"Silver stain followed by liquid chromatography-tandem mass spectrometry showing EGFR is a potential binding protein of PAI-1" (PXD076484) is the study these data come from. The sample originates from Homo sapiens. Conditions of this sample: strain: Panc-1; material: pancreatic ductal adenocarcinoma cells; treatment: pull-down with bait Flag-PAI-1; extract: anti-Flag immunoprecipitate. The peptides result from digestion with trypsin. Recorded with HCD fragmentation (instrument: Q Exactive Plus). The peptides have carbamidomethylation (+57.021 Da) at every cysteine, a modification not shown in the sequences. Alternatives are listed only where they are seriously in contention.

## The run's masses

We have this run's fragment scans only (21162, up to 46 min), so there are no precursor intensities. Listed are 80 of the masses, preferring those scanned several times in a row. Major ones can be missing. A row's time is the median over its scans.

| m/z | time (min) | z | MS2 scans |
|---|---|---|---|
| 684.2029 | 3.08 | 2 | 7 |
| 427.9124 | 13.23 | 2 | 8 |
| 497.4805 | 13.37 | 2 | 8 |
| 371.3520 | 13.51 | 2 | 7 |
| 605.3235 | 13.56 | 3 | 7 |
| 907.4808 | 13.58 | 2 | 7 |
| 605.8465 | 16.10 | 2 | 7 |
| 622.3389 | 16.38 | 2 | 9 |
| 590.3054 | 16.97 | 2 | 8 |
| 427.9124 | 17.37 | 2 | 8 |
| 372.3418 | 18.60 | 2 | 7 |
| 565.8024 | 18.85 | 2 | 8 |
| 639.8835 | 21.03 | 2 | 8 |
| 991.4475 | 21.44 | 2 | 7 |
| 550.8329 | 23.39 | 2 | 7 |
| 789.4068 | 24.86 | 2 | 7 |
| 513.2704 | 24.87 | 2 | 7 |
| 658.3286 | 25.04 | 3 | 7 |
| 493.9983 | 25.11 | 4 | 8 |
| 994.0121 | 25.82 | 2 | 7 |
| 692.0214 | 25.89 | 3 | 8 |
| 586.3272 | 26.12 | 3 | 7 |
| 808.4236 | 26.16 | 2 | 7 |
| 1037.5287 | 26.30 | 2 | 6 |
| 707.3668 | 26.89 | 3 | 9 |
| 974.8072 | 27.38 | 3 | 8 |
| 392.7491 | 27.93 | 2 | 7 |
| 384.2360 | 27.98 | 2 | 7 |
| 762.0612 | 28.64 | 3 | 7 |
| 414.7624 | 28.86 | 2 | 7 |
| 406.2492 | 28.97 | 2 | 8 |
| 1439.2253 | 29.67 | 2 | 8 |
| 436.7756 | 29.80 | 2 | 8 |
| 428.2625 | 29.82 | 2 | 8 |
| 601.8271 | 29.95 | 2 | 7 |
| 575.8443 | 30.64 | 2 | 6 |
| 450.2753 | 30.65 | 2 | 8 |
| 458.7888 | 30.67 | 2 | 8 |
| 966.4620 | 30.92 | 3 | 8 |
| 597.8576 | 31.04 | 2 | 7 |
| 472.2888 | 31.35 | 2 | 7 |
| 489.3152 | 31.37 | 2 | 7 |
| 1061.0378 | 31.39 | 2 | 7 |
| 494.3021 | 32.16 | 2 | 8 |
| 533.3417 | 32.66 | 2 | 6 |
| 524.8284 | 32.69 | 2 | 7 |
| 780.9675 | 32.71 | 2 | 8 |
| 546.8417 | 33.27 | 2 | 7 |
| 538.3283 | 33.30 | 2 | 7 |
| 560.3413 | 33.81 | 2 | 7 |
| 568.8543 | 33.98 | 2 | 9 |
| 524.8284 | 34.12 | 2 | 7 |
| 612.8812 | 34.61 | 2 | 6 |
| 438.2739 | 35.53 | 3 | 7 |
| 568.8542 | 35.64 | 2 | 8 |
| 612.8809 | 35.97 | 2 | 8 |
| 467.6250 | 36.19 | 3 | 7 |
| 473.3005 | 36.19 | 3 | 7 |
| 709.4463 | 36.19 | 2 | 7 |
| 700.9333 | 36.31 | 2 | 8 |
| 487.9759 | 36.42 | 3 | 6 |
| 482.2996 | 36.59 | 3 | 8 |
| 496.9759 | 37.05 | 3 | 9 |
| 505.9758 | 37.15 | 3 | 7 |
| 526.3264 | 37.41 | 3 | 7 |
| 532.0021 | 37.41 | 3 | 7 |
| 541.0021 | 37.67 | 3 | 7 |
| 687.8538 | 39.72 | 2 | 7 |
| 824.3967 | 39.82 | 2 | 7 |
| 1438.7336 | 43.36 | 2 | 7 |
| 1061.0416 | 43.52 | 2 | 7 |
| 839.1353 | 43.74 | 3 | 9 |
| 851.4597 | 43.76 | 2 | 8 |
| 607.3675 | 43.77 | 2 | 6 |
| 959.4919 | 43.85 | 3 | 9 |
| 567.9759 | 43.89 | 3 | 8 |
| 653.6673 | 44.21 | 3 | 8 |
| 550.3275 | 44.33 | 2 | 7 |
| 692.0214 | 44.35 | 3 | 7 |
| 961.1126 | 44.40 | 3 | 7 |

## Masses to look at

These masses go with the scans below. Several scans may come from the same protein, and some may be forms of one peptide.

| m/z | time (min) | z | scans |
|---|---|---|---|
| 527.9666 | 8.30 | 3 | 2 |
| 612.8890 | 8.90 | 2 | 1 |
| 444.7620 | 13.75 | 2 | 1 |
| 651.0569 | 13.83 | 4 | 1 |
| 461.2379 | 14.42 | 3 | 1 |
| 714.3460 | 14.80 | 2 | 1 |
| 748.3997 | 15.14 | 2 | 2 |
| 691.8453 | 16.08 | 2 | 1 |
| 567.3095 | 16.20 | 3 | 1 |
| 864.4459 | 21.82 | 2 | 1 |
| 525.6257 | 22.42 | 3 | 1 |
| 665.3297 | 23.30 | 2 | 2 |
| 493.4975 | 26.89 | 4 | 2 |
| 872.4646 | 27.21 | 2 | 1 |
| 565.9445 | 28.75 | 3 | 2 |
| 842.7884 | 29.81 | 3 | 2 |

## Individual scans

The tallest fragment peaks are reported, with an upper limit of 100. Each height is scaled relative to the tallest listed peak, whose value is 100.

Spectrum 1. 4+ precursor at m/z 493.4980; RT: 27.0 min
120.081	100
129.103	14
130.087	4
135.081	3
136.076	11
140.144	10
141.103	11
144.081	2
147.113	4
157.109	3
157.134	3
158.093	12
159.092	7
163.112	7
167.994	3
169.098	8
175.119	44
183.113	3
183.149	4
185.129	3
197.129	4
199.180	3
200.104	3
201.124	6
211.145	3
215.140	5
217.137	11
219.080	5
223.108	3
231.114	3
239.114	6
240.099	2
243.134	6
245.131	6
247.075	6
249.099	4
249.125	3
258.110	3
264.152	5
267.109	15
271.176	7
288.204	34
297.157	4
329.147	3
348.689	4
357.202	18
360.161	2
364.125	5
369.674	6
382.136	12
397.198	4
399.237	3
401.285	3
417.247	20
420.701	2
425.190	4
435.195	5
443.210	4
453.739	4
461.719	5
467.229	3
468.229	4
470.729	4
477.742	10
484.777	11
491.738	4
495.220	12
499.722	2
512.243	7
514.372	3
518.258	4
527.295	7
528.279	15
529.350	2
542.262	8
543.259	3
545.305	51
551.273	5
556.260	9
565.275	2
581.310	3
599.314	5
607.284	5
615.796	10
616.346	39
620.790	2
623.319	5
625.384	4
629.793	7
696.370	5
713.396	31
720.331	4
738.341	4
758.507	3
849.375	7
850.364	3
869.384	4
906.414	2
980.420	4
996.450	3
Top candidate: HEDLKDMLEFPAQELR
Estimated probability: 99%
Protein: Transcription elongation factor SPT5 (SUPT5H, O00267)
Matched peaks:
| m/z | ion |
|---|---|
| 175.12 | y1 +R |
| 288.20 | y2 +L |
| 417.25 | y3 +E |
| 545.31 | y4 +Q |
| 616.35 | y5 +A |
| 713.40 | y6 +P |
| 357.20 | y6^2 |
| 267.11 | b2 +HE |
| 382.14 | b3 +D |
| 495.22 | b4 +L |
| 623.32 | b5 +K |
| 738.34 | b6 +D |
| 369.67 | b6^2 |
| 869.38 | b7 +M |
| 435.20 | b7^2 |
| 491.74 | b8^2 +L |
| 556.26 | b9^2 +E |
| 629.79 | b10^2 +F |
| 157.11 | y1-H2O |
| 158.09 | y1-NH3 |
| 271.18 | y2-NH3 |
| 399.24 | y3-H2O |
| 527.30 | y4-H2O |
| 528.28 | y4-NH3 |
| 264.15 | y4-H2O^2 |
| 599.31 | y5-NH3 |
| 696.37 | y6-NH3 |
| 348.69 | y6-NH3^2 |
| 249.10 | b2-H2O |
| 364.13 | b3-H2O |
| 720.33 | b6-H2O |
| 620.79 | b10-H2O^2 |
| 239.11 | a2 |
| 467.23 | a4 |
| 141.10 | int(PA-CO) |
| 169.10 | int(PA) |
| 200.10 | int(AQ) |
| 215.14 | int(LE-CO) |
| 217.14 | int(ML-CO) |
| 219.08 | int(DM-CO) |
| 240.10 | int(QE-H2O) |
| 243.13 | int(LE) |
| 245.13 | int(ML) |
| 247.08 | int(DM) |
| 258.11 | int(QE) |
| 297.16 | int(PAQ) |
| 329.15 | int(AQE) |
| 360.16 | int(DML) |
| 120.08 | imm F |

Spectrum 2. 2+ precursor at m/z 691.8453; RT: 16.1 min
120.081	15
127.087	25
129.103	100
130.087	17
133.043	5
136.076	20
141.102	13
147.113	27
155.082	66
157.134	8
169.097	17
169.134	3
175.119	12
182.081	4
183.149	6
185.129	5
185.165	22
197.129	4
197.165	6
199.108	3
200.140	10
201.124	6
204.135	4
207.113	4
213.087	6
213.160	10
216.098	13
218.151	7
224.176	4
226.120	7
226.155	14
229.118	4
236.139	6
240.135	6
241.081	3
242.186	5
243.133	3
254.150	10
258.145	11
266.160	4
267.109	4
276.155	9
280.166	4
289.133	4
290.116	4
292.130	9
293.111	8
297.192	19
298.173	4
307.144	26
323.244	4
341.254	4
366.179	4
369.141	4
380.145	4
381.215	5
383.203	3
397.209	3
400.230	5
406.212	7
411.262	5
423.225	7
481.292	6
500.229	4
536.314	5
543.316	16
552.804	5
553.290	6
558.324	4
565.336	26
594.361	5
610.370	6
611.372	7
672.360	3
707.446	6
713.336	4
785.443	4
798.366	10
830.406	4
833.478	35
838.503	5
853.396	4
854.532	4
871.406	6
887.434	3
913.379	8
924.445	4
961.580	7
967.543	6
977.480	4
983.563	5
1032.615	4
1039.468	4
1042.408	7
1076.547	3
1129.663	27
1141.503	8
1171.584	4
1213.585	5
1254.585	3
Top candidate: KLVEN(+0.98)GGMFVCK
Estimated probability: 98%
Protein: Transcription elongation factor SPT5 (SUPT5H, O00267)
Matched peaks:
| m/z | ion |
|---|---|
| 147.11 | y1 +K |
| 307.14 | y2 +C |
| 406.21 | y3 +V |
| 798.37 | y7 |
| 1141.50 | y10 +VEN(+0.98) |
| 1254.59 | y11 +L |
| 242.19 | b2 +KL |
| 341.25 | b3 +V |
| 830.41 | b8 |
| 977.48 | b9 +F |
| 1076.55 | b10 +V |
| 129.10 | y1-H2O |
| 130.09 | y1-NH3 |
| 289.13 | y2-H2O |
| 290.12 | y2-NH3 |
| 224.18 | b2-H2O |
| 323.24 | b3-H2O |
| 120.08 | imm F |
| 133.04 | imm C(cam) |

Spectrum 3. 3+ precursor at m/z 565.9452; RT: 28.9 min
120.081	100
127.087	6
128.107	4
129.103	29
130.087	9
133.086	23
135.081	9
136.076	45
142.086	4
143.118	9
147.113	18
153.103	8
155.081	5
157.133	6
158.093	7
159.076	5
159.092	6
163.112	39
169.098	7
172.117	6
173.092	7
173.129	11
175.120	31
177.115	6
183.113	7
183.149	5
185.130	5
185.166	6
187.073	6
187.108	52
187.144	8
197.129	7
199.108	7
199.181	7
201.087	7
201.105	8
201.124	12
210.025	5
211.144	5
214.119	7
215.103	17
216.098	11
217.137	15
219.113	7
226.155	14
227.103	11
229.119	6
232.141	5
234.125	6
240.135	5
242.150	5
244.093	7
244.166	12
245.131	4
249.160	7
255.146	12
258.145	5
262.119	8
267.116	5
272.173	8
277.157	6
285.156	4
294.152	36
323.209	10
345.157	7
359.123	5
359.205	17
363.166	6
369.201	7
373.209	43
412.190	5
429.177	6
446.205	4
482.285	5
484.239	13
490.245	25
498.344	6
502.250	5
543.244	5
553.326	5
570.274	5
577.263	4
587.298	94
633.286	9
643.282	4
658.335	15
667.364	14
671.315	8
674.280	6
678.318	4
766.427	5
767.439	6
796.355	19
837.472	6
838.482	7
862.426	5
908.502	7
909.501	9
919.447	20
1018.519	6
Top candidate: DVTNFTVGGFAPMSPR
Estimated probability: 99%
Protein: Transcription elongation factor SPT5 (SUPT5H, O00267)
Matched peaks:
| m/z | ion |
|---|---|
| 175.12 | y1 +R |
| 272.17 | y2 +P |
| 359.21 | y3 +S |
| 490.25 | y4 +M |
| 587.30 | y5 +P |
| 294.15 | y5^2 |
| 658.34 | y6 +A |
| 862.43 | y8 +GF |
| 919.45 | y9 +G |
| 1018.52 | y10 +V |
| 215.10 | b2 +DV |
| 577.26 | b5 +TNF |
| 158.09 | y1-NH3 |
| 255.15 | y2-NH3 |
| 570.27 | y5-NH3 |
| 187.11 | a2 |
| 214.12 | int(VGG) |
| 240.14 | int(TVG-H2O) |
| 258.15 | int(TVG) |
| 262.12 | int(GGF) |
| 345.16 | int(TNF-H2O) |
| 363.17 | int(TNF) |
| 120.08 | imm F |

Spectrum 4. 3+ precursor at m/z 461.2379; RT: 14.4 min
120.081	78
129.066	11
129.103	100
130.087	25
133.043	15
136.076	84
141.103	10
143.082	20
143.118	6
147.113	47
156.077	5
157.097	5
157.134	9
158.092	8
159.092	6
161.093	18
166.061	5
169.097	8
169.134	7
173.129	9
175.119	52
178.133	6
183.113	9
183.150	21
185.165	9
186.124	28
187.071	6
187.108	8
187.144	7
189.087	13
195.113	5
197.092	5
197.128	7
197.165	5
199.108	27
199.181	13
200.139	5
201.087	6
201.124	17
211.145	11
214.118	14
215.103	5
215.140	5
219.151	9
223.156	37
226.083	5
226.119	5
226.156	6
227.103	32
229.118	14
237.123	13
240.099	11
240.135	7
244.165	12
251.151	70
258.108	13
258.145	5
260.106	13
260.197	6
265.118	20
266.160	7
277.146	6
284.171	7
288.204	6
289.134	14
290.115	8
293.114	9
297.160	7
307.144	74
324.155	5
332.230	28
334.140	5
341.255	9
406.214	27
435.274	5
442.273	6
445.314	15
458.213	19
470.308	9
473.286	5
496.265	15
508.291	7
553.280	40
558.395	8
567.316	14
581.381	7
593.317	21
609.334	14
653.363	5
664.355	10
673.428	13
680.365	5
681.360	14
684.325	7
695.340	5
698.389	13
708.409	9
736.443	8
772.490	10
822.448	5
Relative to scan 2, this peptide measures about 0.98 Da lighter. Shared peaks include that scan's b3, y1, y2 and y3.
Top candidate: KLVENGGMFVCK
Estimated probability: 99%
Protein: Transcription elongation factor SPT5 (SUPT5H, O00267)
Matched peaks:
| m/z | ion |
|---|---|
| 147.11 | y1 +K |
| 307.14 | y2 +C |
| 406.21 | y3 +V |
| 553.28 | y4 +F |
| 277.15 | y4^2 |
| 684.33 | y5 +M |
| 341.26 | b3 +KLV |
| 698.39 | b7 |
| 129.10 | y1-H2O |
| 130.09 | y1-NH3 |
| 289.13 | y2-H2O |
| 290.12 | y2-NH3 |
| 567.32 | b5-NH3 |
| 680.37 | b7-H2O |
| 681.36 | b7-NH3 |
| 120.08 | imm F |
| 133.04 | imm C(cam) |

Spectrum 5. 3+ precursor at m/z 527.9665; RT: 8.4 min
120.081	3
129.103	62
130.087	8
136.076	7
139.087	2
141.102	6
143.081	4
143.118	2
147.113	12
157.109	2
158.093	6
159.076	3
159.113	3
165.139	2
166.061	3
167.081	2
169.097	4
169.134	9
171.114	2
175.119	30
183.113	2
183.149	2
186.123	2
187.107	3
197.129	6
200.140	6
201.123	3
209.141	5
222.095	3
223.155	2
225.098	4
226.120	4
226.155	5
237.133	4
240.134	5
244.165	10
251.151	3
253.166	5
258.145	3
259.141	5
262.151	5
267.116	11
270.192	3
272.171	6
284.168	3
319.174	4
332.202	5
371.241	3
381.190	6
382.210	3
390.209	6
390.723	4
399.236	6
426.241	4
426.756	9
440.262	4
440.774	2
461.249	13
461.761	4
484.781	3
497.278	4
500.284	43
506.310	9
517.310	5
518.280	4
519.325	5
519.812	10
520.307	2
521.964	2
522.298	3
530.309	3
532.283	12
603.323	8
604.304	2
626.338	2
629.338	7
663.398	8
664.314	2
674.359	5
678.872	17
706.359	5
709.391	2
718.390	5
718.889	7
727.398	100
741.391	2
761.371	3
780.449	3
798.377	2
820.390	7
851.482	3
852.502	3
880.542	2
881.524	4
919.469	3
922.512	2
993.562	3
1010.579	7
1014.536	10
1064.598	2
Top candidate: KPVSRPATAAAAAAGSR
Estimated probability: 99%
Protein: ATP-dependent RNA helicase DHX29 (DHX29, Q7Z478)
Matched peaks:
| m/z | ion |
|---|---|
| 175.12 | y1 +R |
| 262.15 | y2 +S |
| 319.17 | y3 +G |
| 390.21 | y4 +A |
| 461.25 | y5 +A |
| 532.28 | y6 +A |
| 603.32 | y7 +A |
| 674.36 | y8 +A |
| 1014.54 | y12 |
| 629.34 | y14^2 +SR |
| 678.87 | y15^2 +V |
| 727.40 | y16^2 +P |
| 226.16 | b2 +KP |
| 157.11 | y1-H2O |
| 158.09 | y1-NH3 |
| 718.39 | y16-H2O^2 |
| 718.89 | y16-NH3^2 |
| 521.96 | parent-H2O^3 |
| 440.26 | int(PVSR) |
| 522.30 | parent-H2O^3 M+1 |

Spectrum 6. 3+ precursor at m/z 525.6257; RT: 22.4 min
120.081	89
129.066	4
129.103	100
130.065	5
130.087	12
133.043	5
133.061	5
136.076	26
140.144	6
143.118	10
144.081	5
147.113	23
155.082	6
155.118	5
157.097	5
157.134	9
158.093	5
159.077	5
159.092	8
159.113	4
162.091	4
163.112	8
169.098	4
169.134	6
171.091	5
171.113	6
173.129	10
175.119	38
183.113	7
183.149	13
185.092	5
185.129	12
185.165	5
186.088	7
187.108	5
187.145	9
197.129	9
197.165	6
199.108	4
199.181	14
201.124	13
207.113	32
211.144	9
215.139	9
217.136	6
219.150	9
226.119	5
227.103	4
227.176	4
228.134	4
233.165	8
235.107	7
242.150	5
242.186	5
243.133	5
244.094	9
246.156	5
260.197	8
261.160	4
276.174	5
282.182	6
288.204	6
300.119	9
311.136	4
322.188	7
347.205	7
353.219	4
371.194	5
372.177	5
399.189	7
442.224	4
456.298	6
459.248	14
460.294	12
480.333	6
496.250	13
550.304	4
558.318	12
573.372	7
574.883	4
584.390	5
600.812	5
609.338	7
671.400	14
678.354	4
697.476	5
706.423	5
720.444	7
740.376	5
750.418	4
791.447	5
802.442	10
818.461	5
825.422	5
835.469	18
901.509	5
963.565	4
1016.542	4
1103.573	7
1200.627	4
Top candidate: VFKPSDVMLVHFR
Estimated probability: 99%
Protein: Ataxin-2-like protein (ATXN2L, Q8WWM7)
Matched peaks:
| m/z | ion |
|---|---|
| 175.12 | y1 +R |
| 322.19 | y2 +F |
| 459.25 | y3 +H |
| 558.32 | y4 +V |
| 671.40 | y5 +L |
| 802.44 | y6 +M |
| 901.51 | y7 +V |
| 1016.54 | y8 +D |
| 1103.57 | y9 +S |
| 1200.63 | y10 +P |
| 600.81 | y10^2 |
| 158.09 | y1-NH3 |
| 442.22 | y3-NH3 |
| 228.13 | b4-NH3^2 |
| 550.30 | b10-NH3^2 |
| 219.15 | a2 |
| 300.12 | int(PSD) |
| 399.19 | int(PSDV) |
| 120.08 | imm F |

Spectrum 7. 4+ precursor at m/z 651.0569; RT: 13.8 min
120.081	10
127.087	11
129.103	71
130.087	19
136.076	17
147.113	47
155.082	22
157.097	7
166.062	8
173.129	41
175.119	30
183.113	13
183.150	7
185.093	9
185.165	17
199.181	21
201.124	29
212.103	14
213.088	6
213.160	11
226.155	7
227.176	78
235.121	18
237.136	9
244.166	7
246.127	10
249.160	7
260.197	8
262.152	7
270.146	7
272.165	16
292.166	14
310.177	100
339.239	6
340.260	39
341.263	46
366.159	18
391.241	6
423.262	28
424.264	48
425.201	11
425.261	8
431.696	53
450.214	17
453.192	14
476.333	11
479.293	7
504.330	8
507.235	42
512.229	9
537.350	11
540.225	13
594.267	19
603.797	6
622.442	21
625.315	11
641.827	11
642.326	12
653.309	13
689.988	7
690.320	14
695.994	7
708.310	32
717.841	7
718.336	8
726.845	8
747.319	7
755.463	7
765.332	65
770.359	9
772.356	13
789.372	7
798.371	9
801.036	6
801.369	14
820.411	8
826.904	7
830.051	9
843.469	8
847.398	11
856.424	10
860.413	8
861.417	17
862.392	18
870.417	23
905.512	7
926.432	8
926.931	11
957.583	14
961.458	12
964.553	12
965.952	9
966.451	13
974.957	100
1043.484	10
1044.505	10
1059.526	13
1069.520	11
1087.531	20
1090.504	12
Top candidate: ISSPMHPSAGGQR(+28.03)GGFGSPGGGSGGMSR
Estimated probability: 80%
Protein: Transcription elongation factor SPT5 (SUPT5H, O00267), if the peptide is right
Matched peaks:
| m/z | ion |
|---|---|
| 175.12 | y1 +R |
| 262.15 | y2 +S |
| 450.21 | y4 +GM |
| 507.24 | y5 +G |
| 594.27 | y6 +S |
| 708.31 | y8 +GG |
| 765.33 | y9 +G |
| 862.39 | y10 +P |
| 431.70 | y10^2 |
| 847.40 | y19^2 |
| 926.43 | y21^2 +SA |
| 974.96 | y22^2 +P |
| 1043.48 | y23^2 +H |
| 695.99 | y23^3 |
| 801.04 | y26^3 +SPM |
| 830.05 | y27^3 +S |
| 201.12 | b2 +IS |
| 653.31 | b6 |
| 826.90 | b17^2 |
| 870.42 | b18^2 +S |
| 747.32 | y9-H2O |
| 965.95 | y22-H2O^2 |
| 966.45 | y22-NH3^2 |
| 183.11 | b2-H2O |
| 270.15 | b3-H2O |
| 861.42 | b18-H2O^2 |
| 173.13 | a2 |
| 625.32 | a6 |
| 212.10 | int(PGG) |
| 366.16 | int(PMH) |
| 453.19 | int(SPMH) |
| 120.08 | imm F |
| 801.37 | y26^3 M+1 |
| 926.93 | y21^2 M+1 |

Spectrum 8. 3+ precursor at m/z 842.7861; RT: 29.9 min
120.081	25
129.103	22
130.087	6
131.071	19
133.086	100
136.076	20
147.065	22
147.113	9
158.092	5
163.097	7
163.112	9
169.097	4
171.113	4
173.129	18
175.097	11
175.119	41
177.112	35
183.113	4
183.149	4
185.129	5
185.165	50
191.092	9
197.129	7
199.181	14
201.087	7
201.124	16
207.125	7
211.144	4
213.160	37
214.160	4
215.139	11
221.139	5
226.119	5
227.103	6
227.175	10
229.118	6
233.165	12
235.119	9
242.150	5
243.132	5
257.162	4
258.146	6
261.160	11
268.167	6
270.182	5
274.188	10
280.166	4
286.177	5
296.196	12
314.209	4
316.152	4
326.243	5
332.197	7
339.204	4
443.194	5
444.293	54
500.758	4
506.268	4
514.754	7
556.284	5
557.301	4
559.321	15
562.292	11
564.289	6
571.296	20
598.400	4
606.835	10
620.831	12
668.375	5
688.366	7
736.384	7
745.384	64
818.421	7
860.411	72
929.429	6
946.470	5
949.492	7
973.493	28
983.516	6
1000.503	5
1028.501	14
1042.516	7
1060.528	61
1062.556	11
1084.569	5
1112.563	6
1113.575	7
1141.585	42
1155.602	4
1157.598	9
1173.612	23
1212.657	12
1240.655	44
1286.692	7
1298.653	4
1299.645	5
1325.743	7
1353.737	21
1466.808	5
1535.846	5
Top candidate: VILGEDREATGVLLSIDGEDGIVR
Estimated probability: 99%
Protein: Transcription elongation factor SPT5 (SUPT5H, O00267)
Matched peaks:
| m/z | ion |
|---|---|
| 175.12 | y1 +R |
| 274.19 | y2 +V |
| 444.29 | y4 +GI |
| 559.32 | y5 +D |
| 280.17 | y5^2 |
| 688.37 | y6 +E |
| 745.38 | y7 +G |
| 860.41 | y8 +D |
| 973.49 | y9 +I |
| 1060.53 | y10 +S |
| 1173.61 | y11 +L |
| 1286.69 | y12 +L |
| 1157.60 | y22^2 |
| 213.16 | b2 +VI |
| 326.24 | b3 +L |
| 983.52 | b9 |
| 1084.57 | b10 +T |
| 1141.59 | b11 +G |
| 571.30 | b11^2 |
| 1240.66 | b12 +V |
| 620.83 | b12^2 |
| 1353.74 | b13 +L |
| 158.09 | y1-NH3 |
| 257.16 | y2-NH3 |
| 1042.52 | y10-H2O |
| 1155.60 | y11-H2O |
| 562.29 | b11-H2O^2 |
| 1535.85 | b15-H2O |
| 185.17 | a2 |
| 1212.66 | a12 |
| 1325.74 | a13 |
| 171.11 | int(LG) |
| 173.13 | int(LS-CO) |
| 183.11 | int(LS-H2O) |
| 199.18 | int(IL-CO) |
| 201.09 | int(EA) |
| 201.12 | int(LS) |
| 227.18 | int(IL) |
| 229.12 | int(ID) |
| 258.15 | int(TGV) |
| 270.18 | int(GVL) |
| 296.20 | int(LLS-H2O) |
| 314.21 | int(LLS) |
| 316.15 | int(SID) |

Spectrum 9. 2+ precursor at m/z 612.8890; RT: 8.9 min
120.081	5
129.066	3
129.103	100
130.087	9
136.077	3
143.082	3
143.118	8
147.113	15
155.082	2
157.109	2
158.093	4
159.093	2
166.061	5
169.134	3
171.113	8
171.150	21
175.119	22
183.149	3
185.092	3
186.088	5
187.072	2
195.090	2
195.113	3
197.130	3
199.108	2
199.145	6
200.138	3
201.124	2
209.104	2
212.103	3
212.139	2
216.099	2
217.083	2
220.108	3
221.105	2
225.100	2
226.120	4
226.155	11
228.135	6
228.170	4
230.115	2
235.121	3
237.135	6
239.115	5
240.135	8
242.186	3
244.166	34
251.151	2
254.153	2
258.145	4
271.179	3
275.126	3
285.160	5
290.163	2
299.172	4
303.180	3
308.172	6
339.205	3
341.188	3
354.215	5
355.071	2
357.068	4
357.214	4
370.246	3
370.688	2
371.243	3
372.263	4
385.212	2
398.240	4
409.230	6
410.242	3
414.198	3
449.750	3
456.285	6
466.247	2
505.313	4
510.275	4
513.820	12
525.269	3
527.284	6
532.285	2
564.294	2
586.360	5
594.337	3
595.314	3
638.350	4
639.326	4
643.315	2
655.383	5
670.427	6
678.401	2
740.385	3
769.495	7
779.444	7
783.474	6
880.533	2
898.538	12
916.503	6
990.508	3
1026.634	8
Top candidate: VVKEVANLKPK
Estimated probability: 99%
Protein: Transcription elongation factor SPT5 (SUPT5H, O00267)
Matched peaks:
| m/z | ion |
|---|---|
| 147.11 | y1 +K |
| 244.17 | y2 +P |
| 372.26 | y3 +K |
| 670.43 | y6 +ANL |
| 769.50 | y7 +V |
| 898.54 | y8 +E |
| 1026.63 | y9 +K |
| 513.82 | y9^2 |
| 199.15 | b2 +VV |
| 456.29 | b4 +KE |
| 129.10 | y1-H2O |
| 130.09 | y1-NH3 |
| 226.16 | y2-H2O |
| 880.53 | y8-H2O |
| 171.15 | a2 |
| 299.17 | int(ANL) |
| 339.21 | int(VKE-H2O) |
| 357.21 | int(VKE) |
| 398.24 | int(VANL) |
| 414.20 | int(EVAN) |

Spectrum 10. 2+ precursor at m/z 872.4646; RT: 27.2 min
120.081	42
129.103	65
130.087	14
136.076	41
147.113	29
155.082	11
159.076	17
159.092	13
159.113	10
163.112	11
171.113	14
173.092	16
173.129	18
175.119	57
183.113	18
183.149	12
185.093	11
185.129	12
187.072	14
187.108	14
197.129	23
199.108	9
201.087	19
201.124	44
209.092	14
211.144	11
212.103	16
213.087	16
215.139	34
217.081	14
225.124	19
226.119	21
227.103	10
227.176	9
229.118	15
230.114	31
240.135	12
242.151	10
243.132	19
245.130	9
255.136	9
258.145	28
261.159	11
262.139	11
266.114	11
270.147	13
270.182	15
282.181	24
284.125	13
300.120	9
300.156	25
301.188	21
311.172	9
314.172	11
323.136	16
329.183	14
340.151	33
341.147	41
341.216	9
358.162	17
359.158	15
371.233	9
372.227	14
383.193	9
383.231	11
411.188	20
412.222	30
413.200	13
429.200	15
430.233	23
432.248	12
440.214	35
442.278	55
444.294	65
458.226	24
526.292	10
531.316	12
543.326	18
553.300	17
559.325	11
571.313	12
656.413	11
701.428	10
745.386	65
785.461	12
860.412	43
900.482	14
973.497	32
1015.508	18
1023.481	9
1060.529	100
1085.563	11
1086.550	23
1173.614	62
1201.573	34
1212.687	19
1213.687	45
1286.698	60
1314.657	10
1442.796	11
Compared with scan 8, the neutral mass is about 782.42 Da lighter. Shared peaks include scan 8's y4, y5, y7, y8, y9, y10, y11 and y12. Moved by the same mass: that scan's b11 to 359.16 (b4 here), b12 to 458.23 (b5 here), b13 to 571.31 (b6 here).
Top candidate: EATGVLLSIDGEDGIVR
Estimated probability: 99%
Protein: Transcription elongation factor SPT5 (SUPT5H, O00267)
Matched peaks:
| m/z | ion |
|---|---|
| 175.12 | y1 +R |
| 444.29 | y4 +GIV |
| 559.33 | y5 +D |
| 745.39 | y7 +GE |
| 860.41 | y8 +D |
| 973.50 | y9 +I |
| 1060.53 | y10 +S |
| 1173.61 | y11 +L |
| 1286.70 | y12 +L |
| 1442.80 | y14 +GV |
| 201.09 | b2 +EA |
| 359.16 | b4 +TG |
| 458.23 | b5 +V |
| 571.31 | b6 +L |
| 284.13 | b3-H2O |
| 341.15 | b4-H2O |
| 440.21 | b5-H2O |
| 553.30 | b6-H2O |
| 173.09 | a2 |
| 430.23 | a5 |
| 212.10 | int(ATG-H2O) |
| 230.11 | int(ATG) |
| 240.14 | int(TGV-H2O) |
| 258.15 | int(TGV) |
| 270.18 | int(GVL) |
| 329.18 | int(ATGV) |

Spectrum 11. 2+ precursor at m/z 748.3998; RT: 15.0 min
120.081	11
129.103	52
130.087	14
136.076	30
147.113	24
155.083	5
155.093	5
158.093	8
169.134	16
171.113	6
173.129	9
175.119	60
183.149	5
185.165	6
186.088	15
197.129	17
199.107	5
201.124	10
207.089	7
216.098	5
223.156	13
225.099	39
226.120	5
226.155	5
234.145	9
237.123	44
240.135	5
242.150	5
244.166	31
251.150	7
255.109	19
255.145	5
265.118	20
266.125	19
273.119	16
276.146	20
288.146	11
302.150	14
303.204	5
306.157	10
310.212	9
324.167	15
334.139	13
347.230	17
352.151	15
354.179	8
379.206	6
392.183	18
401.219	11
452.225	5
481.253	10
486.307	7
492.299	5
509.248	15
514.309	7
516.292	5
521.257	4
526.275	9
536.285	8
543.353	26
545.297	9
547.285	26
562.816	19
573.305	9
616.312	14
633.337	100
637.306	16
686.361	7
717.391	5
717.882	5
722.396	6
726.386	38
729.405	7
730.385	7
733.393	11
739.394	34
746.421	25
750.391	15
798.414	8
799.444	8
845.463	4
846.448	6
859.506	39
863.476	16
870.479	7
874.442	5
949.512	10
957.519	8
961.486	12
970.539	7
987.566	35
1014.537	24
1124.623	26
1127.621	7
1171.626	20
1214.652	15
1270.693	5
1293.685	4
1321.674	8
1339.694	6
Top candidate: GQSVHQLLPPTYR
Estimated probability: 90%
Protein: ATP-dependent RNA helicase DHX29 (DHX29, Q7Z478)
Matched peaks:
| m/z | ion |
|---|---|
| 175.12 | y1 +R |
| 536.29 | y4 +PTY |
| 633.34 | y5 +P |
| 746.42 | y6 +L |
| 859.51 | y7 +L |
| 987.57 | y8 +Q |
| 1124.62 | y9 +H |
| 562.82 | y9^2 |
| 186.09 | b2 +GQ |
| 273.12 | b3 +S |
| 509.25 | b5 +VH |
| 637.31 | b6 +Q |
| 750.39 | b7 +L |
| 863.48 | b8 +L |
| 616.31 | y5-NH3 |
| 970.54 | y8-NH3 |
| 255.11 | b3-H2O |
| 354.18 | b4-H2O |
| 845.46 | b8-H2O |
| 846.45 | b8-NH3 |
| 158.09 | a2 |
| 481.25 | a5 |
| 722.40 | a7 |
| 739.39 | parent-H2O^2 |
| 306.16 | int(SVH-H2O) |
| 324.17 | int(SVH) |
| 452.23 | int(QSVH) |
| 136.08 | imm Y |

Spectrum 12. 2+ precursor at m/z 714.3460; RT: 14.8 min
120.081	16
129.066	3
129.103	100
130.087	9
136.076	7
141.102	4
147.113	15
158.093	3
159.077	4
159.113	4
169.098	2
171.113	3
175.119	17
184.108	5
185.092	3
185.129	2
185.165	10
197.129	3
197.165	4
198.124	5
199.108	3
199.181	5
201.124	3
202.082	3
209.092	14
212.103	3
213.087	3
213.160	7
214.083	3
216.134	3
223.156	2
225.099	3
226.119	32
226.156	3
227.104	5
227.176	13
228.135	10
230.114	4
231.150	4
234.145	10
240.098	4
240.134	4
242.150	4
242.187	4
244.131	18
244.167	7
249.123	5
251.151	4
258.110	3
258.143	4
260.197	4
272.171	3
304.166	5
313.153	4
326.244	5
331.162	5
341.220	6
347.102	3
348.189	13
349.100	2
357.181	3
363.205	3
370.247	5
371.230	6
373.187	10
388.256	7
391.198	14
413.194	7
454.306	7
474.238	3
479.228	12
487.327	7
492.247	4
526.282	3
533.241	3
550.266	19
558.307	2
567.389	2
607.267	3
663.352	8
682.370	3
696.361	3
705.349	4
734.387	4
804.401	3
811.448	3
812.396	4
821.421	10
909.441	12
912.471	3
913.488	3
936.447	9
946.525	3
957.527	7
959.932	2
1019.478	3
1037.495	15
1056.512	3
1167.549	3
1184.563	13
Top candidate: DKFTDSAIAMNSK
Estimated probability: 99%
Protein: Ataxin-2-like protein (ATXN2L, Q8WWM7)
Matched peaks:
| m/z | ion |
|---|---|
| 147.11 | y1 +K |
| 234.15 | y2 +S |
| 348.19 | y3 +N |
| 479.23 | y4 +M |
| 550.27 | y5 +A |
| 663.35 | y6 +I |
| 734.39 | y7 +A |
| 821.42 | y8 +S |
| 936.45 | y9 +D |
| 1037.50 | y10 +T |
| 1184.56 | y11 +F |
| 244.13 | b2 +DK |
| 391.20 | b3 +F |
| 492.25 | b4 +T |
| 607.27 | b5 +D |
| 129.10 | y1-H2O |
| 130.09 | y1-NH3 |
| 331.16 | y3-NH3 |
| 533.24 | y5-NH3 |
| 1019.48 | y10-H2O |
| 226.12 | b2-H2O |
| 227.10 | b2-NH3 |
| 373.19 | b3-H2O |
| 474.24 | b4-H2O |
| 216.13 | a2 |
| 363.21 | a3 |
| 120.08 | imm F |

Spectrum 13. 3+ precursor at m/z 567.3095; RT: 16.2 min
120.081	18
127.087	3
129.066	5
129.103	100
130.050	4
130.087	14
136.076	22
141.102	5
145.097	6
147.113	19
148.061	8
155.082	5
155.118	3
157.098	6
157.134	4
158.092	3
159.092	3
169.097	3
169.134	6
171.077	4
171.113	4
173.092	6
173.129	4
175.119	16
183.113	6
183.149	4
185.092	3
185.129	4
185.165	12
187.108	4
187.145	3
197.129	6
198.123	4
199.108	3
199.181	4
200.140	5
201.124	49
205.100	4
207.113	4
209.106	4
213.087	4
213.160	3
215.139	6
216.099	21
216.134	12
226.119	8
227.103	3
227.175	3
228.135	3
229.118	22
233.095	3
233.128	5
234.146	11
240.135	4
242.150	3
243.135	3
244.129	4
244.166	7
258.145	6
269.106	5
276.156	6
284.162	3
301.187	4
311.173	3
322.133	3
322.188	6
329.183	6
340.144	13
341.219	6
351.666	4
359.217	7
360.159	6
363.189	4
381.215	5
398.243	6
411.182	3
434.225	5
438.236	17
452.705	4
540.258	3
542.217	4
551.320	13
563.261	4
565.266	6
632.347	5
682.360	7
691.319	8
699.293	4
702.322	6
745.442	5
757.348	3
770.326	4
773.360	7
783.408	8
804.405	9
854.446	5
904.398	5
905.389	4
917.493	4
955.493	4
Top candidate: IKKDPYTATMIGFSK
Estimated probability: 99%
Protein: TBC1 domain family member 15 (TBC1D15, Q8TC07)
Matched peaks:
| m/z | ion |
|---|---|
| 147.11 | y1 +K |
| 234.15 | y2 +S |
| 381.22 | y3 +F |
| 438.24 | y4 +G |
| 551.32 | y5 +I |
| 682.36 | y6 +M |
| 783.41 | y7 +T |
| 854.45 | y8 +A |
| 955.49 | y9 +T |
| 129.10 | y1-H2O |
| 130.09 | y1-NH3 |
| 216.13 | y2-H2O |
| 120.08 | imm F |
| 136.08 | imm Y |
Probably mixed in: TNLLQVCER/2 at m/z 566.79, with y1 175.12, b2 216.10, b3 329.18, y4 563.26, y5 691.32, y6 804.41, y7 917.49

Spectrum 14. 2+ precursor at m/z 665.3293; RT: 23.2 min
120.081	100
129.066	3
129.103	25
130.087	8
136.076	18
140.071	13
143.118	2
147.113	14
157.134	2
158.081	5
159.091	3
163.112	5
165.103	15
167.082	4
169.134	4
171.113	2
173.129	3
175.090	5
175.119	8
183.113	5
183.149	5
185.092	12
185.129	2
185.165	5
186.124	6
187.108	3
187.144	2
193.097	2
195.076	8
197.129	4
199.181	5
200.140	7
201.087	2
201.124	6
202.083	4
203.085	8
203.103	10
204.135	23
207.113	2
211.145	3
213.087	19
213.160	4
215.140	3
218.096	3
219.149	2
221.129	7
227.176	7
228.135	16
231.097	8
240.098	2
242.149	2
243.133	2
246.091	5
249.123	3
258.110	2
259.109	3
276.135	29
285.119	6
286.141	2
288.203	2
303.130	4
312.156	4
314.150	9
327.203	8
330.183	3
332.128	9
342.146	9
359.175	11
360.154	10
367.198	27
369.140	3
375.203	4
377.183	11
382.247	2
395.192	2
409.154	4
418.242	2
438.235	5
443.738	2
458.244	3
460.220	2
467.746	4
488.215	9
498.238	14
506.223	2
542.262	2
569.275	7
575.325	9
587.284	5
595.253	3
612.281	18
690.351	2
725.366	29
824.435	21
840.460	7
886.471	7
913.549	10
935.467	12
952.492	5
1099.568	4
Top candidate: ETFQVLNMYGK
Estimated probability: 99%
Protein: Transcription elongation factor SPT5 (SUPT5H, O00267)
Matched peaks:
| m/z | ion |
|---|---|
| 147.11 | y1 +K |
| 204.14 | y2 +G |
| 367.20 | y3 +Y |
| 498.24 | y4 +M |
| 612.28 | y5 +N |
| 725.37 | y6 +L |
| 824.44 | y7 +V |
| 952.49 | y8 +Q |
| 1099.57 | y9 +F |
| 231.10 | b2 +ET |
| 506.22 | b4 +FQ |
| 129.10 | y1-H2O |
| 130.09 | y1-NH3 |
| 186.12 | y2-H2O |
| 187.11 | y2-NH3 |
| 595.25 | y5-NH3 |
| 935.47 | y8-NH3 |
| 213.09 | b2-H2O |
| 360.15 | b3-H2O |
| 488.22 | b4-H2O |
| 587.28 | b5-H2O |
| 203.10 | a2 |
| 185.17 | int(VL-CO) |
| 200.14 | int(QV-CO) |
| 213.16 | int(VL) |
| 218.10 | int(NM-CO) |
| 221.13 | int(TF-CO) |
| 228.14 | int(QV) |
| 246.09 | int(NM) |
| 249.12 | int(TF) |
| 276.14 | int(FQ) |
| 327.20 | int(VLN) |
| 359.18 | int(LNM) |
| 375.20 | int(FQV) |
| 377.18 | int(TFQ) |
| 409.15 | int(NMY) |
| 458.24 | int(VLNM) |
| 120.08 | imm F |
| 136.08 | imm Y |

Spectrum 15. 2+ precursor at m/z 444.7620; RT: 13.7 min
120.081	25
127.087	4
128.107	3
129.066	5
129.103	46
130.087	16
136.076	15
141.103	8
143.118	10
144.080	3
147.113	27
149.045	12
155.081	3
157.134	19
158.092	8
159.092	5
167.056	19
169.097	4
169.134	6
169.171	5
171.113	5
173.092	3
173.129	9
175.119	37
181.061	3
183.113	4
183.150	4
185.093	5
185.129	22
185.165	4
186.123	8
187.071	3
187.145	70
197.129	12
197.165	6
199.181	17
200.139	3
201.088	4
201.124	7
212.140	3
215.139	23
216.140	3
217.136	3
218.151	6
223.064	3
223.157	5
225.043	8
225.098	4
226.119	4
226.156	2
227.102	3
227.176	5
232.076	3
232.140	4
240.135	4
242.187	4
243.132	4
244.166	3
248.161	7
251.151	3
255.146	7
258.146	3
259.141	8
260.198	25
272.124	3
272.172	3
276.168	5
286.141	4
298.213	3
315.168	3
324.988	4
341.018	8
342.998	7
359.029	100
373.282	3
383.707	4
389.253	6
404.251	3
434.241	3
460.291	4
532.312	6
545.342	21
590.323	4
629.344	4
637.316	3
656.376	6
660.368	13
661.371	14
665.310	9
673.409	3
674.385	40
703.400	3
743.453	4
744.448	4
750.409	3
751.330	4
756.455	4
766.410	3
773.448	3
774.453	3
Top candidate: TLEGVITR
Estimated probability: 99%
Protein: DNA repair protein RAD50 (RAD50, Q92878)
Matched peaks:
| m/z | ion |
|---|---|
| 175.12 | y1 +R |
| 276.17 | y2 +T |
| 389.25 | y3 +I |
| 545.34 | y5 +GV |
| 674.39 | y6 +E |
| 215.14 | b2 +TL |
| 158.09 | y1-NH3 |
| 259.14 | y2-NH3 |
| 656.38 | y6-H2O |
| 197.13 | b2-H2O |
| 187.15 | a2 |
| 286.14 | int(EGV) |

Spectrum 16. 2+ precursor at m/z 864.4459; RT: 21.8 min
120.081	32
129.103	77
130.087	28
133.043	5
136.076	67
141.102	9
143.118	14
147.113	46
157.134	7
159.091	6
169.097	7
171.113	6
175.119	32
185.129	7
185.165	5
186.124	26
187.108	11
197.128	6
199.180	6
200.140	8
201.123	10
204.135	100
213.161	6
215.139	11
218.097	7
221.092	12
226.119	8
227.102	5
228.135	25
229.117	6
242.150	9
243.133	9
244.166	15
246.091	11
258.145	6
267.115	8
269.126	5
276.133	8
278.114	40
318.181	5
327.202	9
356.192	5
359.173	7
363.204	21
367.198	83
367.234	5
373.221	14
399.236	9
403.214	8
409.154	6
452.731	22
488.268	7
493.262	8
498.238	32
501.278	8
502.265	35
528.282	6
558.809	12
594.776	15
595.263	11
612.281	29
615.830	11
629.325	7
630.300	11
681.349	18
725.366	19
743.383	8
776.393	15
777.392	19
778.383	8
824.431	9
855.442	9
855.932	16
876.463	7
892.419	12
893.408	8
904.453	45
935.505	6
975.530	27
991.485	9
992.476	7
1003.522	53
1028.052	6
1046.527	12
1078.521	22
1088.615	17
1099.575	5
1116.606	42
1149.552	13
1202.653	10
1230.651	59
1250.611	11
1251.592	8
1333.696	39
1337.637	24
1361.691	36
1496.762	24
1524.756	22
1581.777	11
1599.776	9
Compared with scan 14, this peptide measures about 398.23 Da heavier. Shared peaks include that scan's y1, y2, y3, y4, y5, y6 and y7. Shifted by that mass: that scan's b2 to 629.33 (b5 here), b4 to 904.45 (b7 here).
Top candidate: LERETFQVLNMYGK
Estimated probability: 99%
Protein: Transcription elongation factor SPT5 (SUPT5H, O00267)
Matched peaks:
| m/z | ion |
|---|---|
| 147.11 | y1 +K |
| 204.14 | y2 +G |
| 367.20 | y3 +Y |
| 498.24 | y4 +M |
| 612.28 | y5 +N |
| 725.37 | y6 +L |
| 824.43 | y7 +V |
| 743.38 | y12^2 |
| 243.13 | b2 +LE |
| 399.24 | b3 +R |
| 528.28 | b4 +E |
| 629.33 | b5 +T |
| 776.39 | b6 +F |
| 904.45 | b7 +Q |
| 452.73 | b7^2 |
| 1003.52 | b8 +V |
| 502.27 | b8^2 |
| 1116.61 | b9 +L |
| 558.81 | b9^2 |
| 1230.65 | b10 +N |
| 615.83 | b10^2 |
| 1361.69 | b11 +M |
| 681.35 | b11^2 |
| 1524.76 | b12 +Y |
| 1581.78 | b13 +G |
| 129.10 | y1-H2O |
| 130.09 | y1-NH3 |
| 186.12 | y2-H2O |
| 187.11 | y2-NH3 |
| 493.26 | b8-H2O^2 |
| 215.14 | a2 |
| 876.46 | a7 |
| 975.53 | a8 |
| 1088.62 | a9 |
| 1202.65 | a10 |
| 1333.70 | a11 |
| 1496.76 | a12 |
| 855.44 | parent-H2O^2 |
| 855.93 | parent-NH3^2 |
| 185.17 | int(VL-CO) |
| 200.14 | int(QV-CO) |
| 213.16 | int(VL) |
| 218.10 | int(NM-CO) |
| 221.09 | int(YG) |
| 228.14 | int(QV) |
| 246.09 | int(NM) |
| 276.13 | int(FQ) |
| 327.20 | int(VLN) |
| 359.17 | int(LNM) |
| 409.15 | int(NMY) |
| 120.08 | imm F |
| 136.08 | imm Y |

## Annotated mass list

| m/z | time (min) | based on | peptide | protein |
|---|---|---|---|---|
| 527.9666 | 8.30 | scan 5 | KPVSRPATAAAAAAGSR | DHX29 |
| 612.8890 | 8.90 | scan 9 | VVKEVANLKPK | SUPT5H |
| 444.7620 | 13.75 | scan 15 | TLEGVITR | RAD50 |
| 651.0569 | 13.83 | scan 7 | ISSPMHPSAGGQR(+28.03)GGFGSPGGGSGGMSR (uncertain) | SUPT5H, if the peptide is right |
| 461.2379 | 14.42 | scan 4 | KLVENGGMFVCK | SUPT5H |
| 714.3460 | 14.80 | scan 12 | DKFTDSAIAMNSK | ATXN2L |
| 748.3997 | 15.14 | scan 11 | GQSVHQLLPPTYR | DHX29 |
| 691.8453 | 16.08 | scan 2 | KLVEN(+0.98)GGMFVCK | SUPT5H |
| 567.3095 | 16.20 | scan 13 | IKKDPYTATMIGFSK | TBC1D15 |
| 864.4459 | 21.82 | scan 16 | LERETFQVLNMYGK | SUPT5H |
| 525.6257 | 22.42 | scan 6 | VFKPSDVMLVHFR | ATXN2L |
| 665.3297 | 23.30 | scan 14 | ETFQVLNMYGK | SUPT5H |
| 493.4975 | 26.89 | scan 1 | HEDLKDMLEFPAQELR | SUPT5H |
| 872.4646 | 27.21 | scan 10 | EATGVLLSIDGEDGIVR | SUPT5H |
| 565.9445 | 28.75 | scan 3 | DVTNFTVGGFAPMSPR | SUPT5H |
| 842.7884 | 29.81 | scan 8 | VILGEDREATGVLLSIDGEDGIVR | SUPT5H |

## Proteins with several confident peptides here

- Scans 1, 2, 3, 4, 8, 9, 10, 14 and 16: 8 peptides of Transcription elongation factor SPT5 (SUPT5H, O00267). These scans cover residues 266-276, 454-469, 553-566, 628-639, 653-668 and 1043-1066 of its 1087 residues. Scan 7 may belong here too.
- Scans 5 and 11: 2 peptides of ATP-dependent RNA helicase DHX29 (DHX29, Q7Z478). These scans cover residues 40-56 and 451-463 of its 1369 residues.
- Scans 6 and 12: 2 peptides of Ataxin-2-like protein (ATXN2L, Q8WWM7). These scans cover residues 184-196 and 206-218 of its 1075 residues.